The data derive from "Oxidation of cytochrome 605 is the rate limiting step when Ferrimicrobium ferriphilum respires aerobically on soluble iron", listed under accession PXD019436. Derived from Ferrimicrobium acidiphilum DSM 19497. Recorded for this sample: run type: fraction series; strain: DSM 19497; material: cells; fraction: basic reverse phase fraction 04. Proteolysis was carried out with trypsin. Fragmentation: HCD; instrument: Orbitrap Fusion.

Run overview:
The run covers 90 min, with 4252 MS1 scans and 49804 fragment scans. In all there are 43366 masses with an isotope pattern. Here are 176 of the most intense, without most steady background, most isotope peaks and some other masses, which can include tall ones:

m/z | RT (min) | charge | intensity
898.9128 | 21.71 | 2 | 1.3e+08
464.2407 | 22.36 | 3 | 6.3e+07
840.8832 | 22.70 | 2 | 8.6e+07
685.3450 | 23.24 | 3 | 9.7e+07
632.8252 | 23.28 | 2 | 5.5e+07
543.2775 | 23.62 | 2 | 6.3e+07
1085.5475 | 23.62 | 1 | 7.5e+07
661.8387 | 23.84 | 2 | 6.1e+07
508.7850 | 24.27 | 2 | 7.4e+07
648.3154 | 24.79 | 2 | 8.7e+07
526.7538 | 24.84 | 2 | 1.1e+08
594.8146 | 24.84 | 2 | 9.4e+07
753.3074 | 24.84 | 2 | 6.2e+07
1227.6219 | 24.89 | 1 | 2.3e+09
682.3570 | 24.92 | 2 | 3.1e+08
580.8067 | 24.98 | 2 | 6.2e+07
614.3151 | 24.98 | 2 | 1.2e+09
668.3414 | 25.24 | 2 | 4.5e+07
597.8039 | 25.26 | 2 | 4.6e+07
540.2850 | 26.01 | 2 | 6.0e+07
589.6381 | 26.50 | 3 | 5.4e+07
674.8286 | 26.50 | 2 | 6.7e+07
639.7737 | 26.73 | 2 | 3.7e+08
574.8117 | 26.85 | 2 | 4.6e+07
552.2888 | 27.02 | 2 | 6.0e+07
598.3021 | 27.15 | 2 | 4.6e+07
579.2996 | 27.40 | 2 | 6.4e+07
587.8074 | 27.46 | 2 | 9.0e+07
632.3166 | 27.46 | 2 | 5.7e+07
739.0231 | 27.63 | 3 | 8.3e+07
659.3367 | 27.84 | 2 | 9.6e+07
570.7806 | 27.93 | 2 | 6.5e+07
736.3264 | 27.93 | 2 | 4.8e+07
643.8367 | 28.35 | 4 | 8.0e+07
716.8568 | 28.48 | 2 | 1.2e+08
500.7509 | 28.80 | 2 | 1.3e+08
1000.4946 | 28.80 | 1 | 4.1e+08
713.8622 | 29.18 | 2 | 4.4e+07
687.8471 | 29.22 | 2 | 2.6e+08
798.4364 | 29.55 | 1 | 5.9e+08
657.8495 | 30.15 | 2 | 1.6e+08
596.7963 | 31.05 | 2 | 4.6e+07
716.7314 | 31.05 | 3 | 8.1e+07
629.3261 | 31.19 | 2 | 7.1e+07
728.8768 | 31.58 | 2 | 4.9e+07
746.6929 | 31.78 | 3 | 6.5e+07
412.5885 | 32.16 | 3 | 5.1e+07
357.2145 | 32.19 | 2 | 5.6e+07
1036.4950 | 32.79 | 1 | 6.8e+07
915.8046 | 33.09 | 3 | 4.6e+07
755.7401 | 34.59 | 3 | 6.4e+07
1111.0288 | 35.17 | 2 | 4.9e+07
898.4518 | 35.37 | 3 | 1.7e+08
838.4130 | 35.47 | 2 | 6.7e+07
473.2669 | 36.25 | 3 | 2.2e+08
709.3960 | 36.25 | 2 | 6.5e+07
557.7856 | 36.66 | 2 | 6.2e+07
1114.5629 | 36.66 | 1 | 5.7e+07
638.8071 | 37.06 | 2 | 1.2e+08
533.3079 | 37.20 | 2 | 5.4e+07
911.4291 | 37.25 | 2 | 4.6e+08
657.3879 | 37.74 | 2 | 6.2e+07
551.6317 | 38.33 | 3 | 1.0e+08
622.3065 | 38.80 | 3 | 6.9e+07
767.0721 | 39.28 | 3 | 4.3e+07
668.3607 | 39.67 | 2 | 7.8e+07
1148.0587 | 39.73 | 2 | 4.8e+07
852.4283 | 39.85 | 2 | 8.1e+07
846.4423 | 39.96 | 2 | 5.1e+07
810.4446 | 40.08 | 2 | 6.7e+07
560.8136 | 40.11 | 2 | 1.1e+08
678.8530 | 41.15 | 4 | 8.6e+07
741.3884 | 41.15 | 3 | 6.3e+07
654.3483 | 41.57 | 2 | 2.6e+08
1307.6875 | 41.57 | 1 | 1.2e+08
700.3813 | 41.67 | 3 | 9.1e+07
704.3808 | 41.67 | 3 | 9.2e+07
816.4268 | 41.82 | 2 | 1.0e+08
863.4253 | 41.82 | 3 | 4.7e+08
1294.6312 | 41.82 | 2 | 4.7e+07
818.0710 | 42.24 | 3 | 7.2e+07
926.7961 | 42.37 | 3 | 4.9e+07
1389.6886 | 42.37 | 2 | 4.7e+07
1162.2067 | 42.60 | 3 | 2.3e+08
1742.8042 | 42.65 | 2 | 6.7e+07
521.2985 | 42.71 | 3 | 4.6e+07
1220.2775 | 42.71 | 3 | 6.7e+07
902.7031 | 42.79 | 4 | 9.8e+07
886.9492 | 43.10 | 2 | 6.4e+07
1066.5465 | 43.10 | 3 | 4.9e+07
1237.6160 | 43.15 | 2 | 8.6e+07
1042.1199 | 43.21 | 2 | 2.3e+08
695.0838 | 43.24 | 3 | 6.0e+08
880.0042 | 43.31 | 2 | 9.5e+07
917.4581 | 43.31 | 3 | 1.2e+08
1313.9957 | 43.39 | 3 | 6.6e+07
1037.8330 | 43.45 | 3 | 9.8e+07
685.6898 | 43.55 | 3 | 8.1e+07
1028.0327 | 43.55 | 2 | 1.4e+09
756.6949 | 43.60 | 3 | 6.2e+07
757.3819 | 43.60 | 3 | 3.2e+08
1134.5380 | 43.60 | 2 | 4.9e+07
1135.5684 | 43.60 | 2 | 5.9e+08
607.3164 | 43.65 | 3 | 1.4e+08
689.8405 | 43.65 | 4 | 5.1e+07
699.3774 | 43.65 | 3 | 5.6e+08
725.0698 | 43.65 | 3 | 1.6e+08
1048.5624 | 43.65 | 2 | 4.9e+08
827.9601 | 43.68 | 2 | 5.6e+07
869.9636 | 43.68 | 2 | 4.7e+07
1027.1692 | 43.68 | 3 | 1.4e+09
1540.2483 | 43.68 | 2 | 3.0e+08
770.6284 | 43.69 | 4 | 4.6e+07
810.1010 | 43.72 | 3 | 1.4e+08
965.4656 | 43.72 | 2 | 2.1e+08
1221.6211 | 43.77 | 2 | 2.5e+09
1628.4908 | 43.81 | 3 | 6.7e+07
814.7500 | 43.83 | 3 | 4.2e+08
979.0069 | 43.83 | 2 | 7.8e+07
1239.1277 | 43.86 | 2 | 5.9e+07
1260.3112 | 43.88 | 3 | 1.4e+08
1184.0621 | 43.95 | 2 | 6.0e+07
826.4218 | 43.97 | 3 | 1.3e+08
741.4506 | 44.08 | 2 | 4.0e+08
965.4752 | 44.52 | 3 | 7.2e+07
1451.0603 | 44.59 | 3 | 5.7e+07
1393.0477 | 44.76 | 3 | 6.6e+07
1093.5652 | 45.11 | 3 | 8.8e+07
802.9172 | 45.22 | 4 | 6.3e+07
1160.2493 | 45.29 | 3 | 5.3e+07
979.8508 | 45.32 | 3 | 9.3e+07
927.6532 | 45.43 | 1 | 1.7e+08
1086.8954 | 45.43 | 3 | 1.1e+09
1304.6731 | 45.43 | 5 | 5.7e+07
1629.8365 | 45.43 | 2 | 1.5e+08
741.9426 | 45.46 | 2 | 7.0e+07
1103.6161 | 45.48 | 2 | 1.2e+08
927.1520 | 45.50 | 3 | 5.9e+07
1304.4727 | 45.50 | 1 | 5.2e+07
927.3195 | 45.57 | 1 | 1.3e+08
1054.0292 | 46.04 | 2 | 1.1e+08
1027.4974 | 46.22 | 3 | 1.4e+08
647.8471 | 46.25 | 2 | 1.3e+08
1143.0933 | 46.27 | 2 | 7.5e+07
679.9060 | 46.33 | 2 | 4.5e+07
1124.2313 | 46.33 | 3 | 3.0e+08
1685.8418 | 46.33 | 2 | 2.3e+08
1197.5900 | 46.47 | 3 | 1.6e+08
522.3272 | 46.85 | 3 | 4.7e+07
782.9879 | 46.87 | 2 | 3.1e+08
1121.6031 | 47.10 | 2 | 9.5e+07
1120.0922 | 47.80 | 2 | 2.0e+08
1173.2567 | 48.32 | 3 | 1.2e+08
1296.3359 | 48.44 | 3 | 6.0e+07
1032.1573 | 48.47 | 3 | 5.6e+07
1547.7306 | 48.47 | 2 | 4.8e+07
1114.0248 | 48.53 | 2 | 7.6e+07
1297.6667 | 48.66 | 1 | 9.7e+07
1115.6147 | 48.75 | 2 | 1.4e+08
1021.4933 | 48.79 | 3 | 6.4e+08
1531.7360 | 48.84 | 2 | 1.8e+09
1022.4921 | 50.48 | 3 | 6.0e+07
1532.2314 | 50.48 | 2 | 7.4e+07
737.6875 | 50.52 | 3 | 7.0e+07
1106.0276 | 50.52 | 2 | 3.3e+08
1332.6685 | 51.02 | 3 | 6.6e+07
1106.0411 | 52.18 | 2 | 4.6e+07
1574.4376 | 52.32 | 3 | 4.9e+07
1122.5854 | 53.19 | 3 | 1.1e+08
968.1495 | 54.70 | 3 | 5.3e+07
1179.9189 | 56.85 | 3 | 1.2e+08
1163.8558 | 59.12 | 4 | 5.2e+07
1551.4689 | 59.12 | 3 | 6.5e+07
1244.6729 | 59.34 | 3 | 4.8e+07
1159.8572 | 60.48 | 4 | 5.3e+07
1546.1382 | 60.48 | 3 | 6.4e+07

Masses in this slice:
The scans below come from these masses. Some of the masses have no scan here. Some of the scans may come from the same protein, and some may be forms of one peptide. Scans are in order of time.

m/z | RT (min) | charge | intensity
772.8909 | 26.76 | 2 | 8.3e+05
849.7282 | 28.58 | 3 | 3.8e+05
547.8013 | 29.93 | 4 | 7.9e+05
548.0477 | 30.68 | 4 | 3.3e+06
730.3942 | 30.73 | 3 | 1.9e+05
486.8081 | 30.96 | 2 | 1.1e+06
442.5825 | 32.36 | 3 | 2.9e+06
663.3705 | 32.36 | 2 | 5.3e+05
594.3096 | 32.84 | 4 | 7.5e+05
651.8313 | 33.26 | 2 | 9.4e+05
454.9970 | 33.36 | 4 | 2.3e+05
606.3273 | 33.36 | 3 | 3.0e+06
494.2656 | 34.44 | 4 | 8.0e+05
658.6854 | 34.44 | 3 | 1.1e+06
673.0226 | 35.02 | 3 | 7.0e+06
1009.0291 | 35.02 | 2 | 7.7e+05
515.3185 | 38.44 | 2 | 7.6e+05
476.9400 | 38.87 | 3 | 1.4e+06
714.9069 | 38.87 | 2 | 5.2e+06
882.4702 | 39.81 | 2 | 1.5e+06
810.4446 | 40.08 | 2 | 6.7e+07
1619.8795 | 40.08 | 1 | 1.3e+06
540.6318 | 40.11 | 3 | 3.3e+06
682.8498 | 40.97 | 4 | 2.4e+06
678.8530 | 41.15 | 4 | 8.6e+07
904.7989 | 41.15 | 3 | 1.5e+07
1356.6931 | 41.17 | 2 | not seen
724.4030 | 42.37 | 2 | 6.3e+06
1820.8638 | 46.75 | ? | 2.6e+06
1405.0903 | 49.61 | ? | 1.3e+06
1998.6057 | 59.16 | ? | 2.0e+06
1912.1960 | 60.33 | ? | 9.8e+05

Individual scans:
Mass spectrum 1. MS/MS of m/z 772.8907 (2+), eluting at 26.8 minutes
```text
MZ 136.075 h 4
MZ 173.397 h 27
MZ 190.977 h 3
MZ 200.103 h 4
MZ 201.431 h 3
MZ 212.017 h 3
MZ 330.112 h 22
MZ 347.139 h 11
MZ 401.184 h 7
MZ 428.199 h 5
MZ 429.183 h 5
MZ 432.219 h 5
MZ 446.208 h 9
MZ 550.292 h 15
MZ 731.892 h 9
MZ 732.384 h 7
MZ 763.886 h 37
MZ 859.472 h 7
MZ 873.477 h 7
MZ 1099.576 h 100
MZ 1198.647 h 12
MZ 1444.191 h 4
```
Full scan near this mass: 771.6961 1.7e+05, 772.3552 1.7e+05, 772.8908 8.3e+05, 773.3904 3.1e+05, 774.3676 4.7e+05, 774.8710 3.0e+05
Explained peaks:
b2	200.103
b3-NH3	330.112
b3	347.139
b4-H2O	428.199
b4-NH3	429.183
y3	432.219
b4	446.208
y10(2+)	550.292
prec-H2O(2+)	763.886
y8	873.477
y10	1099.576
y11	1198.647
Interpretation: QAM[Oxidation]VPEGATVIEQR [90%]

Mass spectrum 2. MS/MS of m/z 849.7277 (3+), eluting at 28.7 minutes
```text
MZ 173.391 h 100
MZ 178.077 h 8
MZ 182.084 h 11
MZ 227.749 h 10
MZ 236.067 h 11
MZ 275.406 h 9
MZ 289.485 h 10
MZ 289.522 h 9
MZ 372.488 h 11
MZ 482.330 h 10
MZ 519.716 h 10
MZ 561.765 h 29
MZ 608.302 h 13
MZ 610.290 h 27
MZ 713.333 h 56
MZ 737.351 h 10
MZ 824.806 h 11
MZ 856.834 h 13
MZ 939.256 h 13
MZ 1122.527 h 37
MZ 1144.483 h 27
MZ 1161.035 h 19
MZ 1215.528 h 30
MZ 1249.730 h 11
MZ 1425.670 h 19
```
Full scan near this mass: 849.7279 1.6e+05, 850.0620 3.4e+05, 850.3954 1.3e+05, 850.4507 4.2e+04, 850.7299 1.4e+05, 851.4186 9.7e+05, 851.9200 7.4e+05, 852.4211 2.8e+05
Explained peaks:
b10(2+)	561.765
y5	608.302
b11(2+)	610.290
y12(2+)	713.333
y6	737.351
b10	1122.527
y9	1144.483
y20(2+)	1161.035
y10	1215.528
y12	1425.670
Interpretation: PENQRPSSPEPIADEYELSTC[Carbamidomethyl]K [90%]

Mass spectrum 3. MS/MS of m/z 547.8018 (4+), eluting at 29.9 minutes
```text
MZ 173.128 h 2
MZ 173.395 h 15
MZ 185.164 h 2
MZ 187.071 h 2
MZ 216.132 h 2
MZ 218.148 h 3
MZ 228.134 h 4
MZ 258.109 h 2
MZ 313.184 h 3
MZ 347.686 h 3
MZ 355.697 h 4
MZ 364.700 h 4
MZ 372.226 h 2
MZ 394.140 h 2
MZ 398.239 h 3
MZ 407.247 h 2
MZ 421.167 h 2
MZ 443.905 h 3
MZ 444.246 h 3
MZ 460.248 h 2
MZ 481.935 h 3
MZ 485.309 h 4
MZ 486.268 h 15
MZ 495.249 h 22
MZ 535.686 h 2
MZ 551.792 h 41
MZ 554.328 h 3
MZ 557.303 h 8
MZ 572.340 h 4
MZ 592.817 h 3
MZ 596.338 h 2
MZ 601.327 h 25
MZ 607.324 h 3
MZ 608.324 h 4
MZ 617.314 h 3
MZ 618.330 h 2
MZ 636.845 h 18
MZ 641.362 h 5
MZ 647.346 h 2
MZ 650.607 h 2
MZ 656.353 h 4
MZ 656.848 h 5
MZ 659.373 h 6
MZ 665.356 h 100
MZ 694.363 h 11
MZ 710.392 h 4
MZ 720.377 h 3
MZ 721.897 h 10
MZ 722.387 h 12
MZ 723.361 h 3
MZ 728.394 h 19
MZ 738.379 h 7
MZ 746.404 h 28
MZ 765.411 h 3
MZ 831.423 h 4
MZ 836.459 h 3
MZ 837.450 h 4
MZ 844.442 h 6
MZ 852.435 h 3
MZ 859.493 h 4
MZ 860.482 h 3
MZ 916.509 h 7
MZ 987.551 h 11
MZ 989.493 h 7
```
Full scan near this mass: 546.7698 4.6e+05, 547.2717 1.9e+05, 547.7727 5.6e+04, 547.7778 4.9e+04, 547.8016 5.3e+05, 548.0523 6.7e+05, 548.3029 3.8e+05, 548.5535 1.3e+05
Explained peaks:
b2	216.132
y2	218.148
GAV internal	228.134
y7(2+)	347.686
b8-H2O(2+)	364.700
b4	372.226
y14(3+)	443.905
b5	485.309
y5	486.268
y10(2+)	495.249
y11(2+)	551.792
b6-H2O	554.328
y6	557.303
b6	572.340
y12-NH3(2+)	592.817
y12(2+)	601.327
y13(2+)	636.845
b7-H2O	641.362
y14-H2O(2+)	656.353
y14-NH3(2+)	656.848
b7	659.373
y14(2+)	665.356
y7	694.363
y15(2+)	721.897
b8-H2O	728.394
b8	746.404
y16(2+)	765.411
y8	831.423
b9	859.493
b10	916.509
b11	987.551
y10	989.493
Interpretation: SKGVLSSSLGAVLSAHHAPGNAK [99%]

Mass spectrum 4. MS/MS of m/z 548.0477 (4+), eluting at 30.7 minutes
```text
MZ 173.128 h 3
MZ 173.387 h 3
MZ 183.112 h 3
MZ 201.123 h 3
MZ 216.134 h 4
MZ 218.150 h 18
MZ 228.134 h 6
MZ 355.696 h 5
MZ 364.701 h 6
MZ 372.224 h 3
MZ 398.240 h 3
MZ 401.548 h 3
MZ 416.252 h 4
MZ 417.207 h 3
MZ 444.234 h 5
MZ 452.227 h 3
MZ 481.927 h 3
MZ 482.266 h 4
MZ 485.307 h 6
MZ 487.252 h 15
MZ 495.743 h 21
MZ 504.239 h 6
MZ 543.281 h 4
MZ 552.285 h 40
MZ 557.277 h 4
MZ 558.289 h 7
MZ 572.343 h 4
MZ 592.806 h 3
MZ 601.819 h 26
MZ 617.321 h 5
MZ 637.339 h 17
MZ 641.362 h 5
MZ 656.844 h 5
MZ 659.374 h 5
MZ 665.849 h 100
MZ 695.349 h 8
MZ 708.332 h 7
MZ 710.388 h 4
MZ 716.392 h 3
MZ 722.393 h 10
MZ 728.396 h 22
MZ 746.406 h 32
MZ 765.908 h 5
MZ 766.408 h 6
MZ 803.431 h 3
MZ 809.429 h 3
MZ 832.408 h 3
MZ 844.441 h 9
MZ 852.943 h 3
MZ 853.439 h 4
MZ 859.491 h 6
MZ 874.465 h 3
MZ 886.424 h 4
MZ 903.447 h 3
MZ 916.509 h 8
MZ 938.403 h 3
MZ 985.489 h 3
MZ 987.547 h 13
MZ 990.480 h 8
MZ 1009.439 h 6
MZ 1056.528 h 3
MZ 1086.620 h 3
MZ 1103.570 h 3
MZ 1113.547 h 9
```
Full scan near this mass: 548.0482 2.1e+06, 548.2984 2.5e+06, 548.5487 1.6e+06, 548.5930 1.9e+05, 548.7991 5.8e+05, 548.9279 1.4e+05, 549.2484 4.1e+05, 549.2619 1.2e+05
Relative to scan 3, this peptide measures about 0.98 Da heavier. Recurring here: scan 3's b5, b6, b7, b8, b9, b10, b11 and y2. Shifted by that mass: scan 3's y5 to 487.252, y6 to 558.289, y7 to 695.349, y8 to 832.408, y10 to 990.480.
Explained peaks:
y2-NH3	201.123
b2	216.134
y2	218.150
GAV internal	228.134
b8-H2O(2+)	364.701
b4	372.224
y12(3+)	401.548
y14(3+)	444.234
y9(2+)	452.227
y15(3+)	481.927
y15(3+) isotope	482.266
b5	485.307
y5	487.252
y10(2+)	495.743
y11-H2O(2+)	543.281
y11(2+)	552.285
y6	558.289
b6	572.343
y12-H2O(2+)	592.806
y12(2+)	601.819
y13(2+)	637.339
b7-H2O	641.362
y14-H2O(2+)	656.844
b7	659.374
y14(2+)	665.849
y7	695.349
y15(2+)	722.393
b8-H2O	728.396
b8	746.406
y16(2+)	765.908
y16(2+) isotope	766.408
y17(2+)	809.429
y8	832.408
y18(2+)	852.943
y18(2+) isotope	853.439
b9	859.491
y9-NH3	886.424
y9	903.447
b10	916.509
b11	987.547
y10	990.480
b12	1086.620
y11	1103.570
Interpretation: SKGVLSSSLGAVLSAHHAPGN[Deamidated]AK [98%]

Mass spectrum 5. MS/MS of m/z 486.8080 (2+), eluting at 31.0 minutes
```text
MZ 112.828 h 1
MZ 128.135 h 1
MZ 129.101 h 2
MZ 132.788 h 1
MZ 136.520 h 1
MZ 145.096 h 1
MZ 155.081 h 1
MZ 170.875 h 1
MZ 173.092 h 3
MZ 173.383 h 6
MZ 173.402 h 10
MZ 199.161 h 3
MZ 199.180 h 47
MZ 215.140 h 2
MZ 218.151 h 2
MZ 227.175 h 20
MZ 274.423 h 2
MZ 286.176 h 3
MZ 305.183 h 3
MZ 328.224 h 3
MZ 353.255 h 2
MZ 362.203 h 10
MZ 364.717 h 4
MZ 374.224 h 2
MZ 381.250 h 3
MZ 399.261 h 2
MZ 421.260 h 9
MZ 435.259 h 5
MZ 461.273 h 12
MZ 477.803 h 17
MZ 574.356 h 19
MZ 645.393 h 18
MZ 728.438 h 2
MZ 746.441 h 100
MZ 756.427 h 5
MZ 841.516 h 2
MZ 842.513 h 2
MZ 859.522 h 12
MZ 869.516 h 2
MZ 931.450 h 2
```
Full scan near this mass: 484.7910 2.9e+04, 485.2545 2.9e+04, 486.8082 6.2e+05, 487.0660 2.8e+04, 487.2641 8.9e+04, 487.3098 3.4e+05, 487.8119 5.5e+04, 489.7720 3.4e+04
Explained peaks:
y1-H2O	129.101
TA-CO internal	145.096
TA-H2O internal	155.081
TA internal	173.092
a2	199.180
LT internal	215.140
y2	218.151
b2	227.175
LTA internal	286.176
y3	305.183
b3	328.224
y4	362.203
y8-H2O(2+)	364.717
b4-H2O	381.250
b4	399.261
y9-H2O(2+)	421.260
y5	461.273
prec-H2O(2+)	477.803
y6	574.356
y7	645.393
y8-H2O	728.438
y8	746.441
y9-H2O	841.516
y9-H2O isotope	842.513
y9	859.522
Interpretation: LLTALVGSAK [99%]

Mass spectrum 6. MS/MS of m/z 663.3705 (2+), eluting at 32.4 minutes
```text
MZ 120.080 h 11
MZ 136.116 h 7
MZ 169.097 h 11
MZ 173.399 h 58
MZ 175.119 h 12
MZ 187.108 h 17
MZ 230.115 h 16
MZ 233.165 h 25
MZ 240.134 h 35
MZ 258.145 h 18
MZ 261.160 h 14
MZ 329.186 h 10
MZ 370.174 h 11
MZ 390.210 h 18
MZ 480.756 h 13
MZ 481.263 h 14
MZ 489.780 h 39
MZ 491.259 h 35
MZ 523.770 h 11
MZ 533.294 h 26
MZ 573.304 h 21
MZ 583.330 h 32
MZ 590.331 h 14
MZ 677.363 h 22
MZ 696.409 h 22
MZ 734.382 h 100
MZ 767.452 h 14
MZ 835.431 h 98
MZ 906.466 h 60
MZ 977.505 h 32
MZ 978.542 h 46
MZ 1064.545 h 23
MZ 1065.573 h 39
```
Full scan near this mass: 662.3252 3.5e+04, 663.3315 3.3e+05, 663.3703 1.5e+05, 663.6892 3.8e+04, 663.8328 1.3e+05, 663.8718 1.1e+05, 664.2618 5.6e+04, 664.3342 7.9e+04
Explained peaks:
immonium F	120.080
y1	175.119
a2	233.165
b2	261.160
SPNA internal	370.174
y9-NH3(2+)	481.263
y9(2+)	489.780
y10(2+)	533.294
y5	583.330
y6	696.409
y7	767.452
y9	978.542
y10	1065.573
Interpretation: FLSPNALSALHR [99%]

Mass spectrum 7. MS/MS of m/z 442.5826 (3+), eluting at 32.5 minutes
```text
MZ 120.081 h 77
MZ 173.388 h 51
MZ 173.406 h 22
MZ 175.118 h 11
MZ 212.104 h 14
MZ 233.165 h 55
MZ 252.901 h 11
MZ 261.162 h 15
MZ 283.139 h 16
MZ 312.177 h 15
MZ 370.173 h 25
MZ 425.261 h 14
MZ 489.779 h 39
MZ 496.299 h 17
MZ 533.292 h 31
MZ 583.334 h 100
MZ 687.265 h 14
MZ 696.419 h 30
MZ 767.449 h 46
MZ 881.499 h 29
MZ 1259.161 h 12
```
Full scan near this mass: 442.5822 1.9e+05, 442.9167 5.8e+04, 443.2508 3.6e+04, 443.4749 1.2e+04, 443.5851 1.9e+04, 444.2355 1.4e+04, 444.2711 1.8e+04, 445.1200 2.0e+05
Same neutral mass as scan 6, at another charge and at about the same time. The peaks in common include that scan's b2, y1, y5, y6, y7, y9(2+) and y10(2+).
Explained peaks:
immonium F	120.081
y1	175.118
PN internal	212.104
a2	233.165
b2	261.162
PNA internal	283.139
y2	312.177
SPNA internal	370.173
y3	425.261
y9(2+)	489.779
y4	496.299
y10(2+)	533.292
y5	583.334
y6	696.419
y7	767.449
y8	881.499
Interpretation: FLSPNALSALHR [99%]

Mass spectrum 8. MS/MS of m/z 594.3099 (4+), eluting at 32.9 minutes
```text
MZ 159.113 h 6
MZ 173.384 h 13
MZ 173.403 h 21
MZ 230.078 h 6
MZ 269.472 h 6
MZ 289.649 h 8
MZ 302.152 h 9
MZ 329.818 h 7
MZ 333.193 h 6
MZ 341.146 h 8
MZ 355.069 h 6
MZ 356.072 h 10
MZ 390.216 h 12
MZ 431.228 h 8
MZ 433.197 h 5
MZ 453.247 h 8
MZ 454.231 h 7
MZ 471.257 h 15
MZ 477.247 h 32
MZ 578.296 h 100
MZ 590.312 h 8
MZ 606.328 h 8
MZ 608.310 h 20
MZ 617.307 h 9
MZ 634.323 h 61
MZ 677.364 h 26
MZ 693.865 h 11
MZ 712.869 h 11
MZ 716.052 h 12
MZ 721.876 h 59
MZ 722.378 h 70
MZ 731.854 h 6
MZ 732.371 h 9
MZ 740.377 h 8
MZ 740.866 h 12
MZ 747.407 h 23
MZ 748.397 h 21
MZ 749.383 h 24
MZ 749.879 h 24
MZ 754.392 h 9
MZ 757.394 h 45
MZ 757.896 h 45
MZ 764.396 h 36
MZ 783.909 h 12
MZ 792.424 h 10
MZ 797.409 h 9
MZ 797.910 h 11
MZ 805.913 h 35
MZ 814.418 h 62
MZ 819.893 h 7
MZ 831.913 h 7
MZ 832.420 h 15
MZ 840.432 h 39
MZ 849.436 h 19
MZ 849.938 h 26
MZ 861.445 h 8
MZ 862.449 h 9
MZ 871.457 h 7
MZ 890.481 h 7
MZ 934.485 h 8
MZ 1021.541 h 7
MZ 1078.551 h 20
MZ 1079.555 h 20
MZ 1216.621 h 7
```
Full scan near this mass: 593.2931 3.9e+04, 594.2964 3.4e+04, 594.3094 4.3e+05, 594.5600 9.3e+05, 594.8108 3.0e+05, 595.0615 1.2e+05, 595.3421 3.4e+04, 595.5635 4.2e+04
Explained peaks:
b2	230.078
y5(2+)	289.649
y2	333.193
b3-NH3	341.146
y3	390.216
b7(2+)	431.228
b4-H2O	453.247
b4-NH3	454.231
b4	471.257
y4	477.247
y5	578.296
a5	606.328
y12(2+)	608.310
b5	634.323
y6	677.364
y15-H2O(2+)	712.869
y15(2+)	721.876
y15(2+) isotope	722.378
b15-H2O(2+)	740.377
b15-NH3(2+)	740.866
b6	747.407
y16-H2O(2+)	748.397
b15(2+)	749.383
b15(2+) isotope	749.879
y16(2+)	757.394
y16(2+) isotope	757.896
y7	764.396
b16-NH3(2+)	797.409
b16-NH3(2+) isotope	797.910
b16(2+)	805.913
y17(2+)	814.418
b17-H2O(2+)	840.432
b17(2+)	849.436
b17(2+) isotope	849.938
b7	861.445
y18-NH3(2+)	862.449
y10	1021.541
y11	1078.551
y11 isotope	1079.555
Interpretation: NDKLYINAGGIHGSGLSVTSGWK [99%]

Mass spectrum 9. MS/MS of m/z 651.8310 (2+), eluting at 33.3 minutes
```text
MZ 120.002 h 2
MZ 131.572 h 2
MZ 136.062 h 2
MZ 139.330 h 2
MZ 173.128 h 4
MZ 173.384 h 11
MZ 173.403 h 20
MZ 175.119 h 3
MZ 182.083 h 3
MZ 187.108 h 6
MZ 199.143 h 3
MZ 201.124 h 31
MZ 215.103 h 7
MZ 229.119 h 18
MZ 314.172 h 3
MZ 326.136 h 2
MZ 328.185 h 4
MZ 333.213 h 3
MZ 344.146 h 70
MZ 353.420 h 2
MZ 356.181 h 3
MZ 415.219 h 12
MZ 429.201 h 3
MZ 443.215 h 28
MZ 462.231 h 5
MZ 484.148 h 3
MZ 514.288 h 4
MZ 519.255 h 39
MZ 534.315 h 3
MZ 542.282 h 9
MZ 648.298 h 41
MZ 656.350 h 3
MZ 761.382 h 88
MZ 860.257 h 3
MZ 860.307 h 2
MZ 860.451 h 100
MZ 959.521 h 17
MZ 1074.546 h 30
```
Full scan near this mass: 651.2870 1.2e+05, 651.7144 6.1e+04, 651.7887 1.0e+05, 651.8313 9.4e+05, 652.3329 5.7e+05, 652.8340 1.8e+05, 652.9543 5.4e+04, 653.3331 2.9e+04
Explained peaks:
y1	175.119
DV-CO internal	187.108
VV internal	199.143
a2	201.124
DV internal	215.103
b2	229.119
DVV internal	314.172
b3-H2O	326.136
b3	344.146
a4	415.219
b4	443.215
y4	462.231
a5	514.288
y5	519.255
b5	542.282
y6	648.298
y7	761.382
y8	860.451
y9	959.521
y10	1074.546
Interpretation: DLDVVLEGSAER [99%]

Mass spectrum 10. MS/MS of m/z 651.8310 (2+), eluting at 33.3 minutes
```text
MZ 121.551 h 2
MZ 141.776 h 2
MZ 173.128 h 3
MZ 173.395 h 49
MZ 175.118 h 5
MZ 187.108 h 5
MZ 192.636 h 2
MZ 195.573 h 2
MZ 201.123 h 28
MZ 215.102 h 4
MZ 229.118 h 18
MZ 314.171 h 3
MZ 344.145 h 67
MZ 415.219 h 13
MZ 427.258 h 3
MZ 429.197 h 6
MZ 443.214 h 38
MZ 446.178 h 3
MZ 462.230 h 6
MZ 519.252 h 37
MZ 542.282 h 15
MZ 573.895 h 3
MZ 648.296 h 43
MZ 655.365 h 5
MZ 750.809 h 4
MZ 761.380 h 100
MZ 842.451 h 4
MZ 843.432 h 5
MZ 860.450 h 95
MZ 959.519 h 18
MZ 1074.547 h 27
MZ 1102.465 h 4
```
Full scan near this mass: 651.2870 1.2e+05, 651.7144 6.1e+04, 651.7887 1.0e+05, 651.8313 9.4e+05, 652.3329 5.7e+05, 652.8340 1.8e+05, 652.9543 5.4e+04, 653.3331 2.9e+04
The same precursor as scan 9 and at about the same time. Recurring here: that scan's y1, y4, y5, y6, y7, y8, y9 and y10.
Explained peaks:
y1	175.118
DV-CO internal	187.108
a2	201.123
DV internal	215.102
b2	229.118
DVV internal	314.171
b3	344.145
a4	415.219
LDVV internal	427.258
b4	443.214
y4	462.230
y5	519.252
b5	542.282
y6	648.296
b6	655.365
y7	761.380
y8	860.450
y9	959.519
y10	1074.547
Interpretation: DLDVVLEGSAER [99%]

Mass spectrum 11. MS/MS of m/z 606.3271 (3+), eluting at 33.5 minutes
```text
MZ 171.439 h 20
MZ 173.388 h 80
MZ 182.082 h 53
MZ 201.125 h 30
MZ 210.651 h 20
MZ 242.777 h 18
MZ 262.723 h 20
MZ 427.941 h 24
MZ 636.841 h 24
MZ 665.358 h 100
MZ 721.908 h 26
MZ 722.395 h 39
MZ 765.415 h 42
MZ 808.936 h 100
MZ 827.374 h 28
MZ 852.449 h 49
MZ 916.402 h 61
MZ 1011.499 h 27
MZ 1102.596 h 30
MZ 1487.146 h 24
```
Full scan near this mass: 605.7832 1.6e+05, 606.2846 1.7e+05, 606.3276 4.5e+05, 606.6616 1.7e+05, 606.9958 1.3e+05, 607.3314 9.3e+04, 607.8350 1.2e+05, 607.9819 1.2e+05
Against scan 3, this peptide measures about 371.22 Da lighter. Recurring here: that scan's y13(2+), y14(2+), y15(2+) and y16(2+). Moved by the same mass: that scan's b6 to 201.125 (b2 here).
Explained peaks:
b2	201.125
y13(2+)	636.841
y14(2+)	665.358
y15(2+)	721.908
y16(2+)	765.415
y17(2+)	808.936
y18(2+)	852.449
y11	1102.596
Interpretation: LSSSLGAVLSAHHAPGNAK [90%]

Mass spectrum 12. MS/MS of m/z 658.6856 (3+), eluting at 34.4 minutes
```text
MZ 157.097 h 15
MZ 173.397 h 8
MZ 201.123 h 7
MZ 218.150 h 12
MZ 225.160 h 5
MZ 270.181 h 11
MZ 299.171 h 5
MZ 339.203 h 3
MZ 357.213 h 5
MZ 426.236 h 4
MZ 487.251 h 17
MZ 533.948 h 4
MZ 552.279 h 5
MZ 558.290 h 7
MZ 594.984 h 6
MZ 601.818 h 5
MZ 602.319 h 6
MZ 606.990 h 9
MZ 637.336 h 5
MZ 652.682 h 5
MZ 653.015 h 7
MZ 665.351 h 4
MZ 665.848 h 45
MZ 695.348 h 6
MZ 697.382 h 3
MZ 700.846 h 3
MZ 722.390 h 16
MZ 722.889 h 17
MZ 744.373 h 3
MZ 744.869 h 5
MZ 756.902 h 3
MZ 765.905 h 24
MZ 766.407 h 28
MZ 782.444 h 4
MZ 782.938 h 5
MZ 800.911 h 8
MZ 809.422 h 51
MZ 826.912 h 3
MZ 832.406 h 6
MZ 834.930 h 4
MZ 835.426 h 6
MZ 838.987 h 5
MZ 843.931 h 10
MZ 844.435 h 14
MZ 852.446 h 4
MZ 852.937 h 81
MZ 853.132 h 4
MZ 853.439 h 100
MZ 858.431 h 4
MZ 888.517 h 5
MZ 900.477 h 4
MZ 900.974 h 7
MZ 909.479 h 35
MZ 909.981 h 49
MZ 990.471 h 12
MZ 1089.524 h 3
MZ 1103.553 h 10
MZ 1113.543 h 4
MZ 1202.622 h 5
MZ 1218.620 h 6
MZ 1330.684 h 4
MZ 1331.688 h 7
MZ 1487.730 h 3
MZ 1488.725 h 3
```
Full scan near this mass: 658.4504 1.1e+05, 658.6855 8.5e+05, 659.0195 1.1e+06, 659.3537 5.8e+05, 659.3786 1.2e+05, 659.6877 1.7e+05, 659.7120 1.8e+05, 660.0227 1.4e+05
Against scan 4, the neutral mass is about 215.13 Da lighter. Shared peaks include that scan's y11(2+), y12(2+), y13(2+), y14(2+), y15(2+), y16(2+), y17(2+) and y18(2+). Shifted by that mass: that scan's b4 to 157.097 (b2 here), b5 to 270.181 (b3 here), b6 to 357.213 (b4 here).
Explained peaks:
b2	157.097
y2-NH3	201.123
y2	218.150
b3	270.181
b4-H2O	339.203
b4	357.213
b5-H2O	426.236
y5	487.251
y11(2+)	552.279
y6	558.290
y12(2+)	601.818
y12(2+) isotope	602.319
y13(2+)	637.336
prec-H2O(3+)	652.682
prec-NH3(3+)	653.015
y14(2+)	665.848
y7	695.348
y15(2+)	722.390
y15(2+) isotope	722.889
y16-H2O(2+)	756.902
y16(2+)	765.905
y16(2+) isotope	766.407
y17-NH3(2+)	800.911
y17(2+)	809.422
y8	832.406
y18-H2O(2+)	843.931
y18-H2O(2+) isotope	844.435
y18(2+)	852.937
y18(2+) isotope	853.439
y19-H2O(2+)	900.477
y19-NH3(2+)	900.974
y19(2+)	909.479
y19(2+) isotope	909.981
y10	990.471
y11	1103.553
y12	1202.622
y14	1330.684
Interpretation: GVLSSSLGAVLSAHHAPGN[Deamidated]AK [95%]

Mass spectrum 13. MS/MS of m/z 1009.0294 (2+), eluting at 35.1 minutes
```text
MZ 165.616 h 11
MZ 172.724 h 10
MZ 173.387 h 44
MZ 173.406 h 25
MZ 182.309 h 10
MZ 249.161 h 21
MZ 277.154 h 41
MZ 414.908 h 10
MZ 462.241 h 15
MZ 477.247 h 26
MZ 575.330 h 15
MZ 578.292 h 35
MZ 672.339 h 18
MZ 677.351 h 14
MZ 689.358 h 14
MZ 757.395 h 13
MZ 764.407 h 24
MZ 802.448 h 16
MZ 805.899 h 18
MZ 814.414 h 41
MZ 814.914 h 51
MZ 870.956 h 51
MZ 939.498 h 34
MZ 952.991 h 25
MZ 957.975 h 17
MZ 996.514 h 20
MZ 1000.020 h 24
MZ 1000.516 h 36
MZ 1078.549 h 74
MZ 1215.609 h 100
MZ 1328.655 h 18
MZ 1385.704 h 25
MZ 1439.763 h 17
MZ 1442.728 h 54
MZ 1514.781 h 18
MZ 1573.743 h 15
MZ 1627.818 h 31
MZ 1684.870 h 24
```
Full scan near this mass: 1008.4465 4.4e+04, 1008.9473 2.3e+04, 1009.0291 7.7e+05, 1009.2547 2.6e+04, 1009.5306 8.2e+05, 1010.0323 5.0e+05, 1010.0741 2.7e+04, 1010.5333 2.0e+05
Against scan 8, this peptide measures about 357.17 Da lighter. The peaks in common include that scan's y4, y5, y6, y7, y11 and y16(2+). Moved by the same mass: scan 8's b5 to 277.154 (b2 here).
Explained peaks:
a2	249.161
b2	277.154
y4	477.247
b5	575.330
y5	578.292
b7-NH3	672.339
y6	677.351
b7	689.358
y16(2+)	757.395
y7	764.407
b8	802.448
b17-NH3(2+)	805.899
b17(2+)	814.414
b17(2+) isotope	814.914
y18(2+)	870.956
b9	939.498
b10	996.514
prec-H2O(2+)	1000.020
prec-NH3(2+)	1000.516
y11	1078.549
y12	1215.609
y14	1385.704
b15	1439.763
y15	1442.728
b17	1627.818
b18	1684.870
Interpretation: LYINAGGIHGSGLSVTSGWK [99%]

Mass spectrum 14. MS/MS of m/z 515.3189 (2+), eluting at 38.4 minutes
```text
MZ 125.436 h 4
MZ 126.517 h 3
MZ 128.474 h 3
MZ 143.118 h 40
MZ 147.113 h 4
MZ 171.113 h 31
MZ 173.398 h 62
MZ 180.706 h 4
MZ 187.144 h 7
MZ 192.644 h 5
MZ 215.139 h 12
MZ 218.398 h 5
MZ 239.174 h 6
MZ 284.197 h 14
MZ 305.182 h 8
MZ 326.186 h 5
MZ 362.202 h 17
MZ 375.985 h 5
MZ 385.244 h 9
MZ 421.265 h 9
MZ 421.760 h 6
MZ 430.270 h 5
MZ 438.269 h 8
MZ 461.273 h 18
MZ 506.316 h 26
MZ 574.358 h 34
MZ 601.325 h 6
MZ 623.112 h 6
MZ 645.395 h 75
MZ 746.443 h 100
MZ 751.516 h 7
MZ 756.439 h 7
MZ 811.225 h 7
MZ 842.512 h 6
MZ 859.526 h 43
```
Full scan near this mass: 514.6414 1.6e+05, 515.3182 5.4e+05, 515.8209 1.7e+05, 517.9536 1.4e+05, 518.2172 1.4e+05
Against scan 5, this peptide measures about 57.02 Da heavier. Shared peaks include scan 5's y3, y4, y5, y6, y7, y8 and y9. Shifted by that mass: that scan's b2 to 284.197 (b3 here), b3 to 385.244 (b4 here).
Explained peaks:
a2	143.118
y1	147.113
b2	171.113
LT-CO internal	187.144
LT internal	215.139
b3	284.197
y3	305.182
y4	362.202
b4	385.244
y9-H2O(2+)	421.265
y9(2+)	430.270
b5-H2O	438.269
y5	461.273
prec-H2O(2+)	506.316
y6	574.358
y7	645.395
y8	746.443
y9	859.526
Interpretation: GLLTALVGSAK [99%]

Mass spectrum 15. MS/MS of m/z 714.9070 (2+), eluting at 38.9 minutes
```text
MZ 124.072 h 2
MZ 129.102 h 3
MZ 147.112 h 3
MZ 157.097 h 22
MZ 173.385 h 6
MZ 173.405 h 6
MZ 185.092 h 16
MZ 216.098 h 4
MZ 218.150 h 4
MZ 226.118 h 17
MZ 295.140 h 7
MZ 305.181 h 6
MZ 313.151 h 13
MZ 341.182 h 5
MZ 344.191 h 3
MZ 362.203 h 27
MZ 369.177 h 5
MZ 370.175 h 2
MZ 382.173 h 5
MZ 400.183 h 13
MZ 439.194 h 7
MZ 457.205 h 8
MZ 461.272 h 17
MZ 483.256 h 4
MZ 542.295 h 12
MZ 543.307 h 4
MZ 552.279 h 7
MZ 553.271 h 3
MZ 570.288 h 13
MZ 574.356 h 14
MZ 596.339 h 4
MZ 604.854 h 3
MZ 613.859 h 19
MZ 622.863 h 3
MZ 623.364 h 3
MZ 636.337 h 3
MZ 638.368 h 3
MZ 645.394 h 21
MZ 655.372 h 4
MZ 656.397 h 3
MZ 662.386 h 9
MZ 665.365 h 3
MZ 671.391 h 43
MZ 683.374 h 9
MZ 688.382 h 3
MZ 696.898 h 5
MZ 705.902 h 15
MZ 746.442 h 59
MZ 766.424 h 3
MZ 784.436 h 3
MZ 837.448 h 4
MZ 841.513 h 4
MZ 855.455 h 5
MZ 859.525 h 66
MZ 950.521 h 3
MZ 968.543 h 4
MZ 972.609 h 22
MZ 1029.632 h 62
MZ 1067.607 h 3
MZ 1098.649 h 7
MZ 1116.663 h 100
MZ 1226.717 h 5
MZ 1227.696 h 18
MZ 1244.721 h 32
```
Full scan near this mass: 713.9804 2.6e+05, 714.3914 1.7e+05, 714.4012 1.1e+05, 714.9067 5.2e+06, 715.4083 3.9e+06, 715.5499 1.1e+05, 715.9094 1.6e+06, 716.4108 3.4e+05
Compared with scan 14, the neutral mass is about 399.18 Da heavier. Recurring here: that scan's y1, y3, y4, y5, y6, y7, y8 and y9. Shifted by that mass: scan 14's b2 to 570.288 (b6 here), b3 to 683.374 (b7 here).
Explained peaks:
y1-H2O	129.102
y1	147.112
a2	157.097
b2	185.092
QS internal	216.098
y2	218.150
PQ internal	226.118
b3-H2O	295.140
y3	305.181
b3	313.151
y4-H2O	344.191
y4	362.203
PQSG internal	370.175
b4-H2O	382.173
b4	400.183
b5-H2O	439.194
b5	457.205
y5	461.272
PQSGL internal	483.256
a6	542.295
b6-H2O	552.279
b6	570.288
y6	574.356
PQSGLL internal	596.339
y13-H2O(2+)	613.859
y13(2+)	622.863
y13(2+) isotope	623.364
y7	645.394
y14-H2O(2+)	662.386
b7-H2O	665.365
y14(2+)	671.391
b7	683.374
prec-H2O(2+)	705.902
y8	746.442
b9-H2O	837.448
y9-H2O	841.513
b9	855.455
y9	859.525
b10	968.543
y10	972.609
y11	1029.632
b11	1067.607
y12-H2O	1098.649
y12	1116.663
y13-H2O	1226.717
y13-NH3	1227.696
y13	1244.721
Interpretation: SPQSGLLTALVGSAK [99%]

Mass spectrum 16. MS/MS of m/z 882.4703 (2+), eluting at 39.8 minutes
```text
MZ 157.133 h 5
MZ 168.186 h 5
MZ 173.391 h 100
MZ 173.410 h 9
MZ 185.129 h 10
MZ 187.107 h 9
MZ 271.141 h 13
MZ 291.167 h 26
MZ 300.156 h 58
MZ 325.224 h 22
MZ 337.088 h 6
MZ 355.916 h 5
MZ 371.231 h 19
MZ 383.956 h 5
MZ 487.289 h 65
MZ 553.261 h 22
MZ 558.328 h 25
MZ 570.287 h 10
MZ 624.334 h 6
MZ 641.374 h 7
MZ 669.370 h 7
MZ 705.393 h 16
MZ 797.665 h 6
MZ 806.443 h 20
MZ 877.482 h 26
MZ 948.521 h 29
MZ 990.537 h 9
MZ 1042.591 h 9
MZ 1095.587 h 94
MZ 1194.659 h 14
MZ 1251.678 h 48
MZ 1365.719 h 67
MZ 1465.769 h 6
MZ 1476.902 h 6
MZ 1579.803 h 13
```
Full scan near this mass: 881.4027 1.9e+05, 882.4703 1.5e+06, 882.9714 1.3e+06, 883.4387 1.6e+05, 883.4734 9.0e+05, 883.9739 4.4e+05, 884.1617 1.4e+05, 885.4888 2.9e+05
Explained peaks:
a2	157.133
b2	185.129
VNG internal	271.141
y3	291.167
b3	300.156
PVK internal	325.224
y5	487.289
b6-NH3	553.261
y6	558.328
b6	570.287
y7	705.393
y8	806.443
y9	877.482
y10	948.521
y11	1095.587
y12	1194.659
y13	1251.678
y14	1365.719
y16	1579.803
Interpretation: IADVNGVFAATFAPVKGS [99%]

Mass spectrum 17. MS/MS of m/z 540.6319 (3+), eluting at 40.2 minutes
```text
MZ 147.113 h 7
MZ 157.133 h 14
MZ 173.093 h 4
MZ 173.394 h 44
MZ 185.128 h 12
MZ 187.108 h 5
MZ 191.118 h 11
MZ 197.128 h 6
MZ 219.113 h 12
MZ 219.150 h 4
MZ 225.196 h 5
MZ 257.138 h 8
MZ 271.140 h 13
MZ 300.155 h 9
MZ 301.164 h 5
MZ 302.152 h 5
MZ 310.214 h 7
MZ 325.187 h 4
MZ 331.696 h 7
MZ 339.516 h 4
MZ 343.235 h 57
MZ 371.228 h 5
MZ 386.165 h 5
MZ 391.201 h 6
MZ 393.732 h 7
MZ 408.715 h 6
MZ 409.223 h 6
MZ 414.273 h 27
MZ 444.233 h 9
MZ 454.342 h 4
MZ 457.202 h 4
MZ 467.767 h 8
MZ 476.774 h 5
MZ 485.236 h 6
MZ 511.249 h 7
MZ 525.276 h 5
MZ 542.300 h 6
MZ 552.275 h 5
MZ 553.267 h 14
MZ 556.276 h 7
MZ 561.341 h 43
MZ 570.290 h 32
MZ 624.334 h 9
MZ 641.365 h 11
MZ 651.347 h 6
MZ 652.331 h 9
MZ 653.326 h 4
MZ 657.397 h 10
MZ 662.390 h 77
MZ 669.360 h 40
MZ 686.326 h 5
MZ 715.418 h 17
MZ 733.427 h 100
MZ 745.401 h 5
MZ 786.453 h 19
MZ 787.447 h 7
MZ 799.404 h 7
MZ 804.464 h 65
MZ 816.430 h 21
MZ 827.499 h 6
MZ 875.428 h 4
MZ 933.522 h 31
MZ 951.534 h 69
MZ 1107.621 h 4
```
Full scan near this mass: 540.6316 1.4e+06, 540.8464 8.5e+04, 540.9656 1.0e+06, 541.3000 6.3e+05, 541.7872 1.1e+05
Compared with scan 16, this peptide measures about 144.05 Da lighter. Recurring here: scan 16's b2, b3 and b6. Moved by the same mass: that scan's y3 to 147.113 (y1 here), y5 to 343.235 (y3 here), y6 to 414.273 (y4 here), y7 to 561.341 (y5 here), y8 to 662.390 (y6 here).
Explained peaks:
y1	147.113
a2	157.133
AT internal	173.093
b2	185.128
FA-CO internal	191.118
PV internal	197.128
FA internal	219.113
VNG internal	271.140
b3	300.155
y6(2+)	331.696
y3	343.235
DVNG internal	386.165
FAAT internal	391.201
y8-H2O(2+)	393.732
y4	414.273
b6-H2O	552.275
b6-NH3	553.267
y5	561.341
b6	570.290
a7	641.365
b7-H2O	651.347
b7-NH3	652.331
y6	662.390
b7	669.360
y7-H2O	715.418
y7	733.427
y8-H2O	786.453
b8-NH3	799.404
y8	804.464
b8	816.430
y9-H2O	933.522
y9	951.534
y11	1107.621
Interpretation: IADVNGVFAATFAPVK [99%]

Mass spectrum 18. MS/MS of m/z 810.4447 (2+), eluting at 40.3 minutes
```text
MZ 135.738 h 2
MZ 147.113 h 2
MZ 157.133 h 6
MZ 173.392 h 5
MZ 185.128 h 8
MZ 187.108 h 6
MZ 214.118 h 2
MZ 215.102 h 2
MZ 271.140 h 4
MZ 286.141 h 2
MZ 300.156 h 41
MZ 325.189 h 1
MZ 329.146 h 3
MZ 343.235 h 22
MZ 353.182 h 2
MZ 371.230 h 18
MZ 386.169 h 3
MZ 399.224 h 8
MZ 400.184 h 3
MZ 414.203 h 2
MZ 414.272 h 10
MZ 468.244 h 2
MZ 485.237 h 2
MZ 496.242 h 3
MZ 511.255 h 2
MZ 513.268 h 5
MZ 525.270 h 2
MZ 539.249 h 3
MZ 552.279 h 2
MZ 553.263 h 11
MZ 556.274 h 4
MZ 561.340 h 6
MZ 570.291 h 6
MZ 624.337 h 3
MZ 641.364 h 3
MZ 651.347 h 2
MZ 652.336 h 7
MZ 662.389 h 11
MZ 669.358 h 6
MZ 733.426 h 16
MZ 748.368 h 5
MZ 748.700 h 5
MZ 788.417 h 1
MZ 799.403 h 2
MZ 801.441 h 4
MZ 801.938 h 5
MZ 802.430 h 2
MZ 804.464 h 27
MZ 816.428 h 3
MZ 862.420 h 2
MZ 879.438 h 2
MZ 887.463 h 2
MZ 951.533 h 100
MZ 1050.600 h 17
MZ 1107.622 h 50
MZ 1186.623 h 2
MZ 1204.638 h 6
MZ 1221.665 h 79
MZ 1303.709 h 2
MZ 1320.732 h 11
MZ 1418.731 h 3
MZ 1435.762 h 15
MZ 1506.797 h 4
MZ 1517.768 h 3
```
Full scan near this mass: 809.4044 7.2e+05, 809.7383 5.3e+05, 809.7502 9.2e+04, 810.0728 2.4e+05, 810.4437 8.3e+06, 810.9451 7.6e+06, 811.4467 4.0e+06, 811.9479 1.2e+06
The same neutral mass as scan 17, at another charge and at about the same time. Shared peaks include scan 17's y3, y4, y5, y6, y7, y8, y9 and y11.
Explained peaks:
y1	147.113
a2	157.133
b2	185.128
DV-CO internal	187.108
VN internal	214.118
DV internal	215.102
VNG internal	271.140
ADV internal	286.141
b3	300.156
DVN internal	329.146
y3	343.235
a4	371.230
DVNG internal	386.169
b4	399.224
ADVN internal	400.184
y4	414.272
b5-NH3	496.242
b5	513.268
b6-H2O	552.279
b6-NH3	553.263
y5	561.340
b6	570.291
a7	641.364
b7-H2O	651.347
b7-NH3	652.336
y6	662.389
b7	669.358
y7	733.426
b8-NH3	799.403
prec-H2O(2+)	801.441
prec-NH3(2+)	801.938
y8	804.464
b8	816.428
b9	887.463
y9	951.533
y10	1050.600
y11	1107.622
y12-NH3	1204.638
y12	1221.665
y13-NH3	1303.709
y13	1320.732
y14-NH3	1418.731
y14	1435.762
y15	1506.797
Interpretation: IADVNGVFAATFAPVK [99%]

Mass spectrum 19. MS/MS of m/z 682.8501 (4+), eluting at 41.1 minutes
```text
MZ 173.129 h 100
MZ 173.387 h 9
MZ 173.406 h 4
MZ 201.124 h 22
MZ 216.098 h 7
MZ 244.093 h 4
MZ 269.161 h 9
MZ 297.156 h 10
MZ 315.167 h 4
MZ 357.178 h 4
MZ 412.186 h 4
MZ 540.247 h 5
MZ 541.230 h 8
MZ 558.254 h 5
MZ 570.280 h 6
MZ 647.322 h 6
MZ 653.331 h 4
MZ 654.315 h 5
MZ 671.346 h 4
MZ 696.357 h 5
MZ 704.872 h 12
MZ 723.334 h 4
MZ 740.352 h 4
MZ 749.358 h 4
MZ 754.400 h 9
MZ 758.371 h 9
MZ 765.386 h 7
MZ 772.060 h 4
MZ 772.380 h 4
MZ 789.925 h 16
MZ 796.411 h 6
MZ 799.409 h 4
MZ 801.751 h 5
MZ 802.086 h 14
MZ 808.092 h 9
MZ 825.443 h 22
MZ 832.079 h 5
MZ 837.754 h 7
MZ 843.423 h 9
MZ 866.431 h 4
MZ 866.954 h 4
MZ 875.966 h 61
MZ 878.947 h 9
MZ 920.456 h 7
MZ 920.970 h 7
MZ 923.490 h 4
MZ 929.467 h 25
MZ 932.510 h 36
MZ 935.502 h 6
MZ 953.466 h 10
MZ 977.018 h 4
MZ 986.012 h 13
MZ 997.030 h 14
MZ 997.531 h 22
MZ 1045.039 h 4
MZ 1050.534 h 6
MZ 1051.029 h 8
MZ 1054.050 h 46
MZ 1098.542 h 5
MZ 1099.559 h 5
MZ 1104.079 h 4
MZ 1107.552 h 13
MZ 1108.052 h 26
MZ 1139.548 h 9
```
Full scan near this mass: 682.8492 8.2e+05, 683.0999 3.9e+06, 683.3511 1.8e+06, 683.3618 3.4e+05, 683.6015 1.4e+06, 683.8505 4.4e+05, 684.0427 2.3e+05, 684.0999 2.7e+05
Explained peaks:
a2	173.129
b2	201.124
GGT internal	216.098
y8(3+)	297.156
b4	315.167
NEI internal	357.178
y6	647.322
b8-H2O	740.352
y13-H2O(2+)	749.358
b8	758.371
y14-NH3(2+)	799.409
b24(3+)	808.092
y15(2+)	843.423
y16(2+)	878.947
b18(2+)	920.456
y17-NH3(2+)	920.970
y17(2+)	929.467
y18-H2O(2+)	977.018
y18(2+)	986.012
y19(2+)	1050.534
y19(2+) isotope	1051.029
y20-H2O(2+)	1098.542
y20(2+)	1107.552
y20(2+) isotope	1108.052
Interpretation: SIGGTVNEITAAVC[Carbamidomethyl]VLTH[Oxidation]NKPGSVC[Carbamidomethyl]K [20%]; alternatively SIGGTVNEITAAVC[Carbamidomethyl]VLTHNKP[Oxidation]GSVC[Carbamidomethyl]K [15%]; alternatively something unlisted [65%]

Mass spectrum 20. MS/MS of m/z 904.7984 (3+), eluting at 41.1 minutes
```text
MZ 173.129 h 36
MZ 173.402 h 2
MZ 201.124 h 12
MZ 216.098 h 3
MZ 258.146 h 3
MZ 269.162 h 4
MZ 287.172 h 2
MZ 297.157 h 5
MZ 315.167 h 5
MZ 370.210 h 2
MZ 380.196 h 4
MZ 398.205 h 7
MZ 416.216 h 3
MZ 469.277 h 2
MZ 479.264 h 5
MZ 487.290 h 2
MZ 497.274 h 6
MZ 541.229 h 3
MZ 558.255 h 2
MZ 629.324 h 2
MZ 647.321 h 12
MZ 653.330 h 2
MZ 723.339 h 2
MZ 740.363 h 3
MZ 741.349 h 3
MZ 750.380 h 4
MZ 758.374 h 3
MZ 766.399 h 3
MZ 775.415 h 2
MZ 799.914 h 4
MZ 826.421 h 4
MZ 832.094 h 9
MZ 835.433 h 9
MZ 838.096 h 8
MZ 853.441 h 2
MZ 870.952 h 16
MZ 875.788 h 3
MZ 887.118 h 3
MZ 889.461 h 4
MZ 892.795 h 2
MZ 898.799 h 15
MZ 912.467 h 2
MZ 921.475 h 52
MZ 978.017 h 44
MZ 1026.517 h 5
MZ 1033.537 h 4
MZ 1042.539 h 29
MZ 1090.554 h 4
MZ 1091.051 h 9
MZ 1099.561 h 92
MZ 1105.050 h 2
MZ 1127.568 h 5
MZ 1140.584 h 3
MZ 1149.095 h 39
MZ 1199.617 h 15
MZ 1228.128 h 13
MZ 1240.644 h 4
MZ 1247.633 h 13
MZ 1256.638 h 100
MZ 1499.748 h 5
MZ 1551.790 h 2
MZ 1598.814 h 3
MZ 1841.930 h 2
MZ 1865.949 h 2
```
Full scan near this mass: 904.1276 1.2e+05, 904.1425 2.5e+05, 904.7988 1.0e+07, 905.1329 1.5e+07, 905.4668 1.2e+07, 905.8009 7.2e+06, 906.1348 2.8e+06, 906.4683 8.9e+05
Explained peaks:
a2	173.129
b2	201.124
GGT internal	216.098
b3	258.146
a4	287.172
b4-H2O	297.157
b4	315.167
KPGS internal	370.210
b5-H2O	398.205
b5	416.216
b6-H2O	497.274
b7	629.324
y6	647.321
b8-H2O	740.363
b8-NH3	741.349
y13(2+)	750.380
b8	758.374
y7	775.415
y14(2+)	799.914
y15-H2O(2+)	826.421
y15(2+)	835.433
y24(3+)	838.096
b9-H2O	853.441
y16(2+)	870.952
y25(3+)	875.788
y8	889.461
prec-H2O(3+)	898.799
b18(2+)	912.467
y17(2+)	921.475
y18(2+)	978.017
y9	1026.517
b20(2+)	1033.537
y19(2+)	1042.539
y20-H2O(2+)	1090.554
y20-NH3(2+)	1091.051
y20(2+)	1099.561
y10	1127.568
y21-NH3(2+)	1140.584
y21(2+)	1149.095
y22(2+)	1199.617
y23(2+)	1228.128
y11	1240.644
y24-H2O(2+)	1247.633
y24(2+)	1256.638
y13	1499.748
y14	1598.814
y17	1841.930
Interpretation: SIGGTVNEITAAVC[Carbamidomethyl]VLTHNKPGSVC[Carbamidomethyl]K [99%]

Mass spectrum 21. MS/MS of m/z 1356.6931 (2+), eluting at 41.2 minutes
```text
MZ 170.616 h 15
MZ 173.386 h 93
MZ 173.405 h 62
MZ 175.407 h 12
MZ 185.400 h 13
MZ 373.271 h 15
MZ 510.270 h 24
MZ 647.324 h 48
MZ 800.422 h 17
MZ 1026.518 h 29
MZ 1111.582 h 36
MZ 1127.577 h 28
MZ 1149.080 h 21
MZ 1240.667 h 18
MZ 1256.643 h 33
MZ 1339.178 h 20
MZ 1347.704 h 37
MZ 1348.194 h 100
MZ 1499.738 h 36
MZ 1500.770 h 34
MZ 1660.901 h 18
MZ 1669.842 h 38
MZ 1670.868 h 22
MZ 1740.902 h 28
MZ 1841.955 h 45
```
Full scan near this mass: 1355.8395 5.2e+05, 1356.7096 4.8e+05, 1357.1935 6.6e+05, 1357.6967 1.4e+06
Same neutral mass as scan 20, in a different charge state and at about the same time. Recurring here: that scan's y6, y9, y10, y11, y13, y17, y21(2+) and y24(2+).
Explained peaks:
y6	647.324
y9	1026.518
y10	1127.577
y21(2+)	1149.080
y11	1240.667
y24(2+)	1256.643
prec-H2O(2+)	1347.704
prec-NH3(2+)	1348.194
y13	1499.738
y15	1669.842
y16	1740.902
y17	1841.955
Interpretation: SIGGTVNEITAAVC[Carbamidomethyl]VLTHNKPGSVC[Carbamidomethyl]K [90%]

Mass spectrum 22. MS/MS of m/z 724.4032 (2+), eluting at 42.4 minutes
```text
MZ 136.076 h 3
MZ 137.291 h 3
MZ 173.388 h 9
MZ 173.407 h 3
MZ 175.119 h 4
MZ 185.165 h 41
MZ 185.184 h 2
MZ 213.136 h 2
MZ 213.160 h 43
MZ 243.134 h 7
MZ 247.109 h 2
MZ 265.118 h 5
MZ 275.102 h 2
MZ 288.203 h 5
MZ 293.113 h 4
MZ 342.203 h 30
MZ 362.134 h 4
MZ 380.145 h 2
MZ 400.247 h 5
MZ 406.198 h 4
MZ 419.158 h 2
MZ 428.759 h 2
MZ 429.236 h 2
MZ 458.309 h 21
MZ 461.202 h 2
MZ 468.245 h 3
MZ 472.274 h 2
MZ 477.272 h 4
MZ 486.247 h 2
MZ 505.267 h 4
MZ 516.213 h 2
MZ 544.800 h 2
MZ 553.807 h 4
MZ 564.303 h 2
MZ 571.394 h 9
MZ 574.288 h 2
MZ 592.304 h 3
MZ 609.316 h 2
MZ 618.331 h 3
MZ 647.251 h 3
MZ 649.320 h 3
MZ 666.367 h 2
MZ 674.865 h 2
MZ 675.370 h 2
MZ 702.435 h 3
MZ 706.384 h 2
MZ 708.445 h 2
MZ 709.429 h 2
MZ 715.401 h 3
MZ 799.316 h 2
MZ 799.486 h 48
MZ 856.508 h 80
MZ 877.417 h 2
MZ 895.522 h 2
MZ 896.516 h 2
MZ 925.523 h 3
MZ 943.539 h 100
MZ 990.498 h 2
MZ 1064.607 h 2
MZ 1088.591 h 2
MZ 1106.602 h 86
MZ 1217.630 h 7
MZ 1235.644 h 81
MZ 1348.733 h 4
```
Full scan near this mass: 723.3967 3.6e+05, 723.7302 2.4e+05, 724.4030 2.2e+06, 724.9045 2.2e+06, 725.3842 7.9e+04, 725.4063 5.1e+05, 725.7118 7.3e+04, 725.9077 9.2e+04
Explained peaks:
immonium Y	136.076
y1	175.119
a2	185.165
b2	213.160
LE internal	243.134
EY-CO internal	265.118
EY-H2O internal	275.102
y2	288.203
EY internal	293.113
b3	342.203
EYS-H2O internal	362.134
EYS internal	380.145
y7(2+)	400.247
LEY internal	406.198
y8(2+)	428.759
y4	458.309
y9(2+)	472.274
a4	477.272
b4	505.267
y10-H2O(2+)	544.800
y10(2+)	553.807
a5	564.303
y5	571.394
b5-H2O	574.288
b5	592.304
y11-H2O(2+)	609.316
y11(2+)	618.331
b6	649.320
y12(2+)	674.865
y12(2+) isotope	675.370
y6	702.435
prec-H2O(2+)	715.401
y7	799.486
y8	856.508
b8	877.417
y9-H2O	925.523
y9	943.539
b9	990.498
y10-H2O	1088.591
y10	1106.602
y11-H2O	1217.630
y11	1235.644
y12	1348.733
Interpretation: VLEYSGPMLGLLR [99%]

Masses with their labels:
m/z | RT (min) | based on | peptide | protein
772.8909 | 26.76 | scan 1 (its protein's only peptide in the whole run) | QAM[Oxidation]VPEGATVIEQR | cinA (rests on one peptide)
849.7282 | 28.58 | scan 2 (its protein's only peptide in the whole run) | PENQRPSSPEPIADEYELSTC[Carbamidomethyl]K | Phosphatidylinositol 3-and 4-kinase (A0A0D8FTH5) (rests on one peptide)
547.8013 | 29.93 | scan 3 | SKGVLSSSLGAVLSAHHAPGNAK | Lipoprotein (A0A0D8FT10)
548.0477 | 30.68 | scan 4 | SKGVLSSSLGAVLSAHHAPGN[Deamidated]AK | Lipoprotein (A0A0D8FT10)
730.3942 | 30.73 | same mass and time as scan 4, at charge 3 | SKGVLSSSLGAVLSAHHAPGN[Deamidated]AK | Lipoprotein (A0A0D8FT10)
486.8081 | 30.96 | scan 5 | LLTALVGSAK | Lipoprotein (A0A0D8FT10)
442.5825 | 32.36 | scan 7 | FLSPNALSALHR | pdtaS
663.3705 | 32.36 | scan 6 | FLSPNALSALHR | pdtaS
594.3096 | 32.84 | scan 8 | NDKLYINAGGIHGSGLSVTSGWK | Lipoprotein (A0A0D8FT10)
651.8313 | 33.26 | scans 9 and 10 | DLDVVLEGSAER | pdtaS
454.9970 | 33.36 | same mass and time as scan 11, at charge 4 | LSSSLGAVLSAHHAPGNAK | Lipoprotein (A0A0D8FT10)
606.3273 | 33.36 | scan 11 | LSSSLGAVLSAHHAPGNAK | Lipoprotein (A0A0D8FT10)
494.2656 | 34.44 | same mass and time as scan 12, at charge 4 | GVLSSSLGAVLSAHHAPGN[Deamidated]AK | Lipoprotein (A0A0D8FT10)
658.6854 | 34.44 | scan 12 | GVLSSSLGAVLSAHHAPGN[Deamidated]AK | Lipoprotein (A0A0D8FT10)
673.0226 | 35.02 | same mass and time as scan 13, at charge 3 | LYINAGGIHGSGLSVTSGWK | Lipoprotein (A0A0D8FT10)
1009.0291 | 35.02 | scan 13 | LYINAGGIHGSGLSVTSGWK | Lipoprotein (A0A0D8FT10)
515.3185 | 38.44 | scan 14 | GLLTALVGSAK | Lipoprotein (A0A0D8FT10)
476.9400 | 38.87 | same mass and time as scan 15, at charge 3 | SPQSGLLTALVGSAK | Lipoprotein (A0A0D8FT10)
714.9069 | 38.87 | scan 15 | SPQSGLLTALVGSAK | Lipoprotein (A0A0D8FT10)
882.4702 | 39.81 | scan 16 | IADVNGVFAATFAPVKGS | Lipoprotein (A0A0D8FT10)
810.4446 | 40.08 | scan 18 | IADVNGVFAATFAPVK | Lipoprotein (A0A0D8FT10)
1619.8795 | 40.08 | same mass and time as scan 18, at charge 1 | IADVNGVFAATFAPVK | Lipoprotein (A0A0D8FT10)
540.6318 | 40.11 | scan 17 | IADVNGVFAATFAPVK | Lipoprotein (A0A0D8FT10)
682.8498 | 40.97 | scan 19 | SIGGTVNEITAAVC[Carbamidomethyl]VLTH[Oxidation]NKPGSVC[Carbamidomethyl]K (only a guess) | DUF929 domain-containing protein (A0A0D8FV04), if the peptide is right
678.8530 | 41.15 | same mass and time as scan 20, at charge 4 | SIGGTVNEITAAVC[Carbamidomethyl]VLTHNKPGSVC[Carbamidomethyl]K | DUF929 domain-containing protein (A0A0D8FV04)
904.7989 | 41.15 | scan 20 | SIGGTVNEITAAVC[Carbamidomethyl]VLTHNKPGSVC[Carbamidomethyl]K | DUF929 domain-containing protein (A0A0D8FV04)
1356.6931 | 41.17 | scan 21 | SIGGTVNEITAAVC[Carbamidomethyl]VLTHNKPGSVC[Carbamidomethyl]K | DUF929 domain-containing protein (A0A0D8FV04)
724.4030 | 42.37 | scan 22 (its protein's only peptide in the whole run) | VLEYSGPMLGLLR | hycD2 (rests on one peptide)
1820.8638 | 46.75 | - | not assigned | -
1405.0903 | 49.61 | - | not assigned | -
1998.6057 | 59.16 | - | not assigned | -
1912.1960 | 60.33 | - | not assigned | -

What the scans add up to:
- Scans 3, 4, 5, 8, 11, 12, 13, 14, 15, 16, 17 and 18: 10 peptides of Lipoprotein (FEAC_17750, A0A0D8FT10). These scans cover residues 122-144, 170-184, 217-239 and 251-268 of its 307 residues.
- Scans 6, 7, 9 and 10: 2 peptides of histidine kinase (pdtaS, A0A0D8FSW1). These scans cover residues 186-197 and 362-373 of its 482 residues.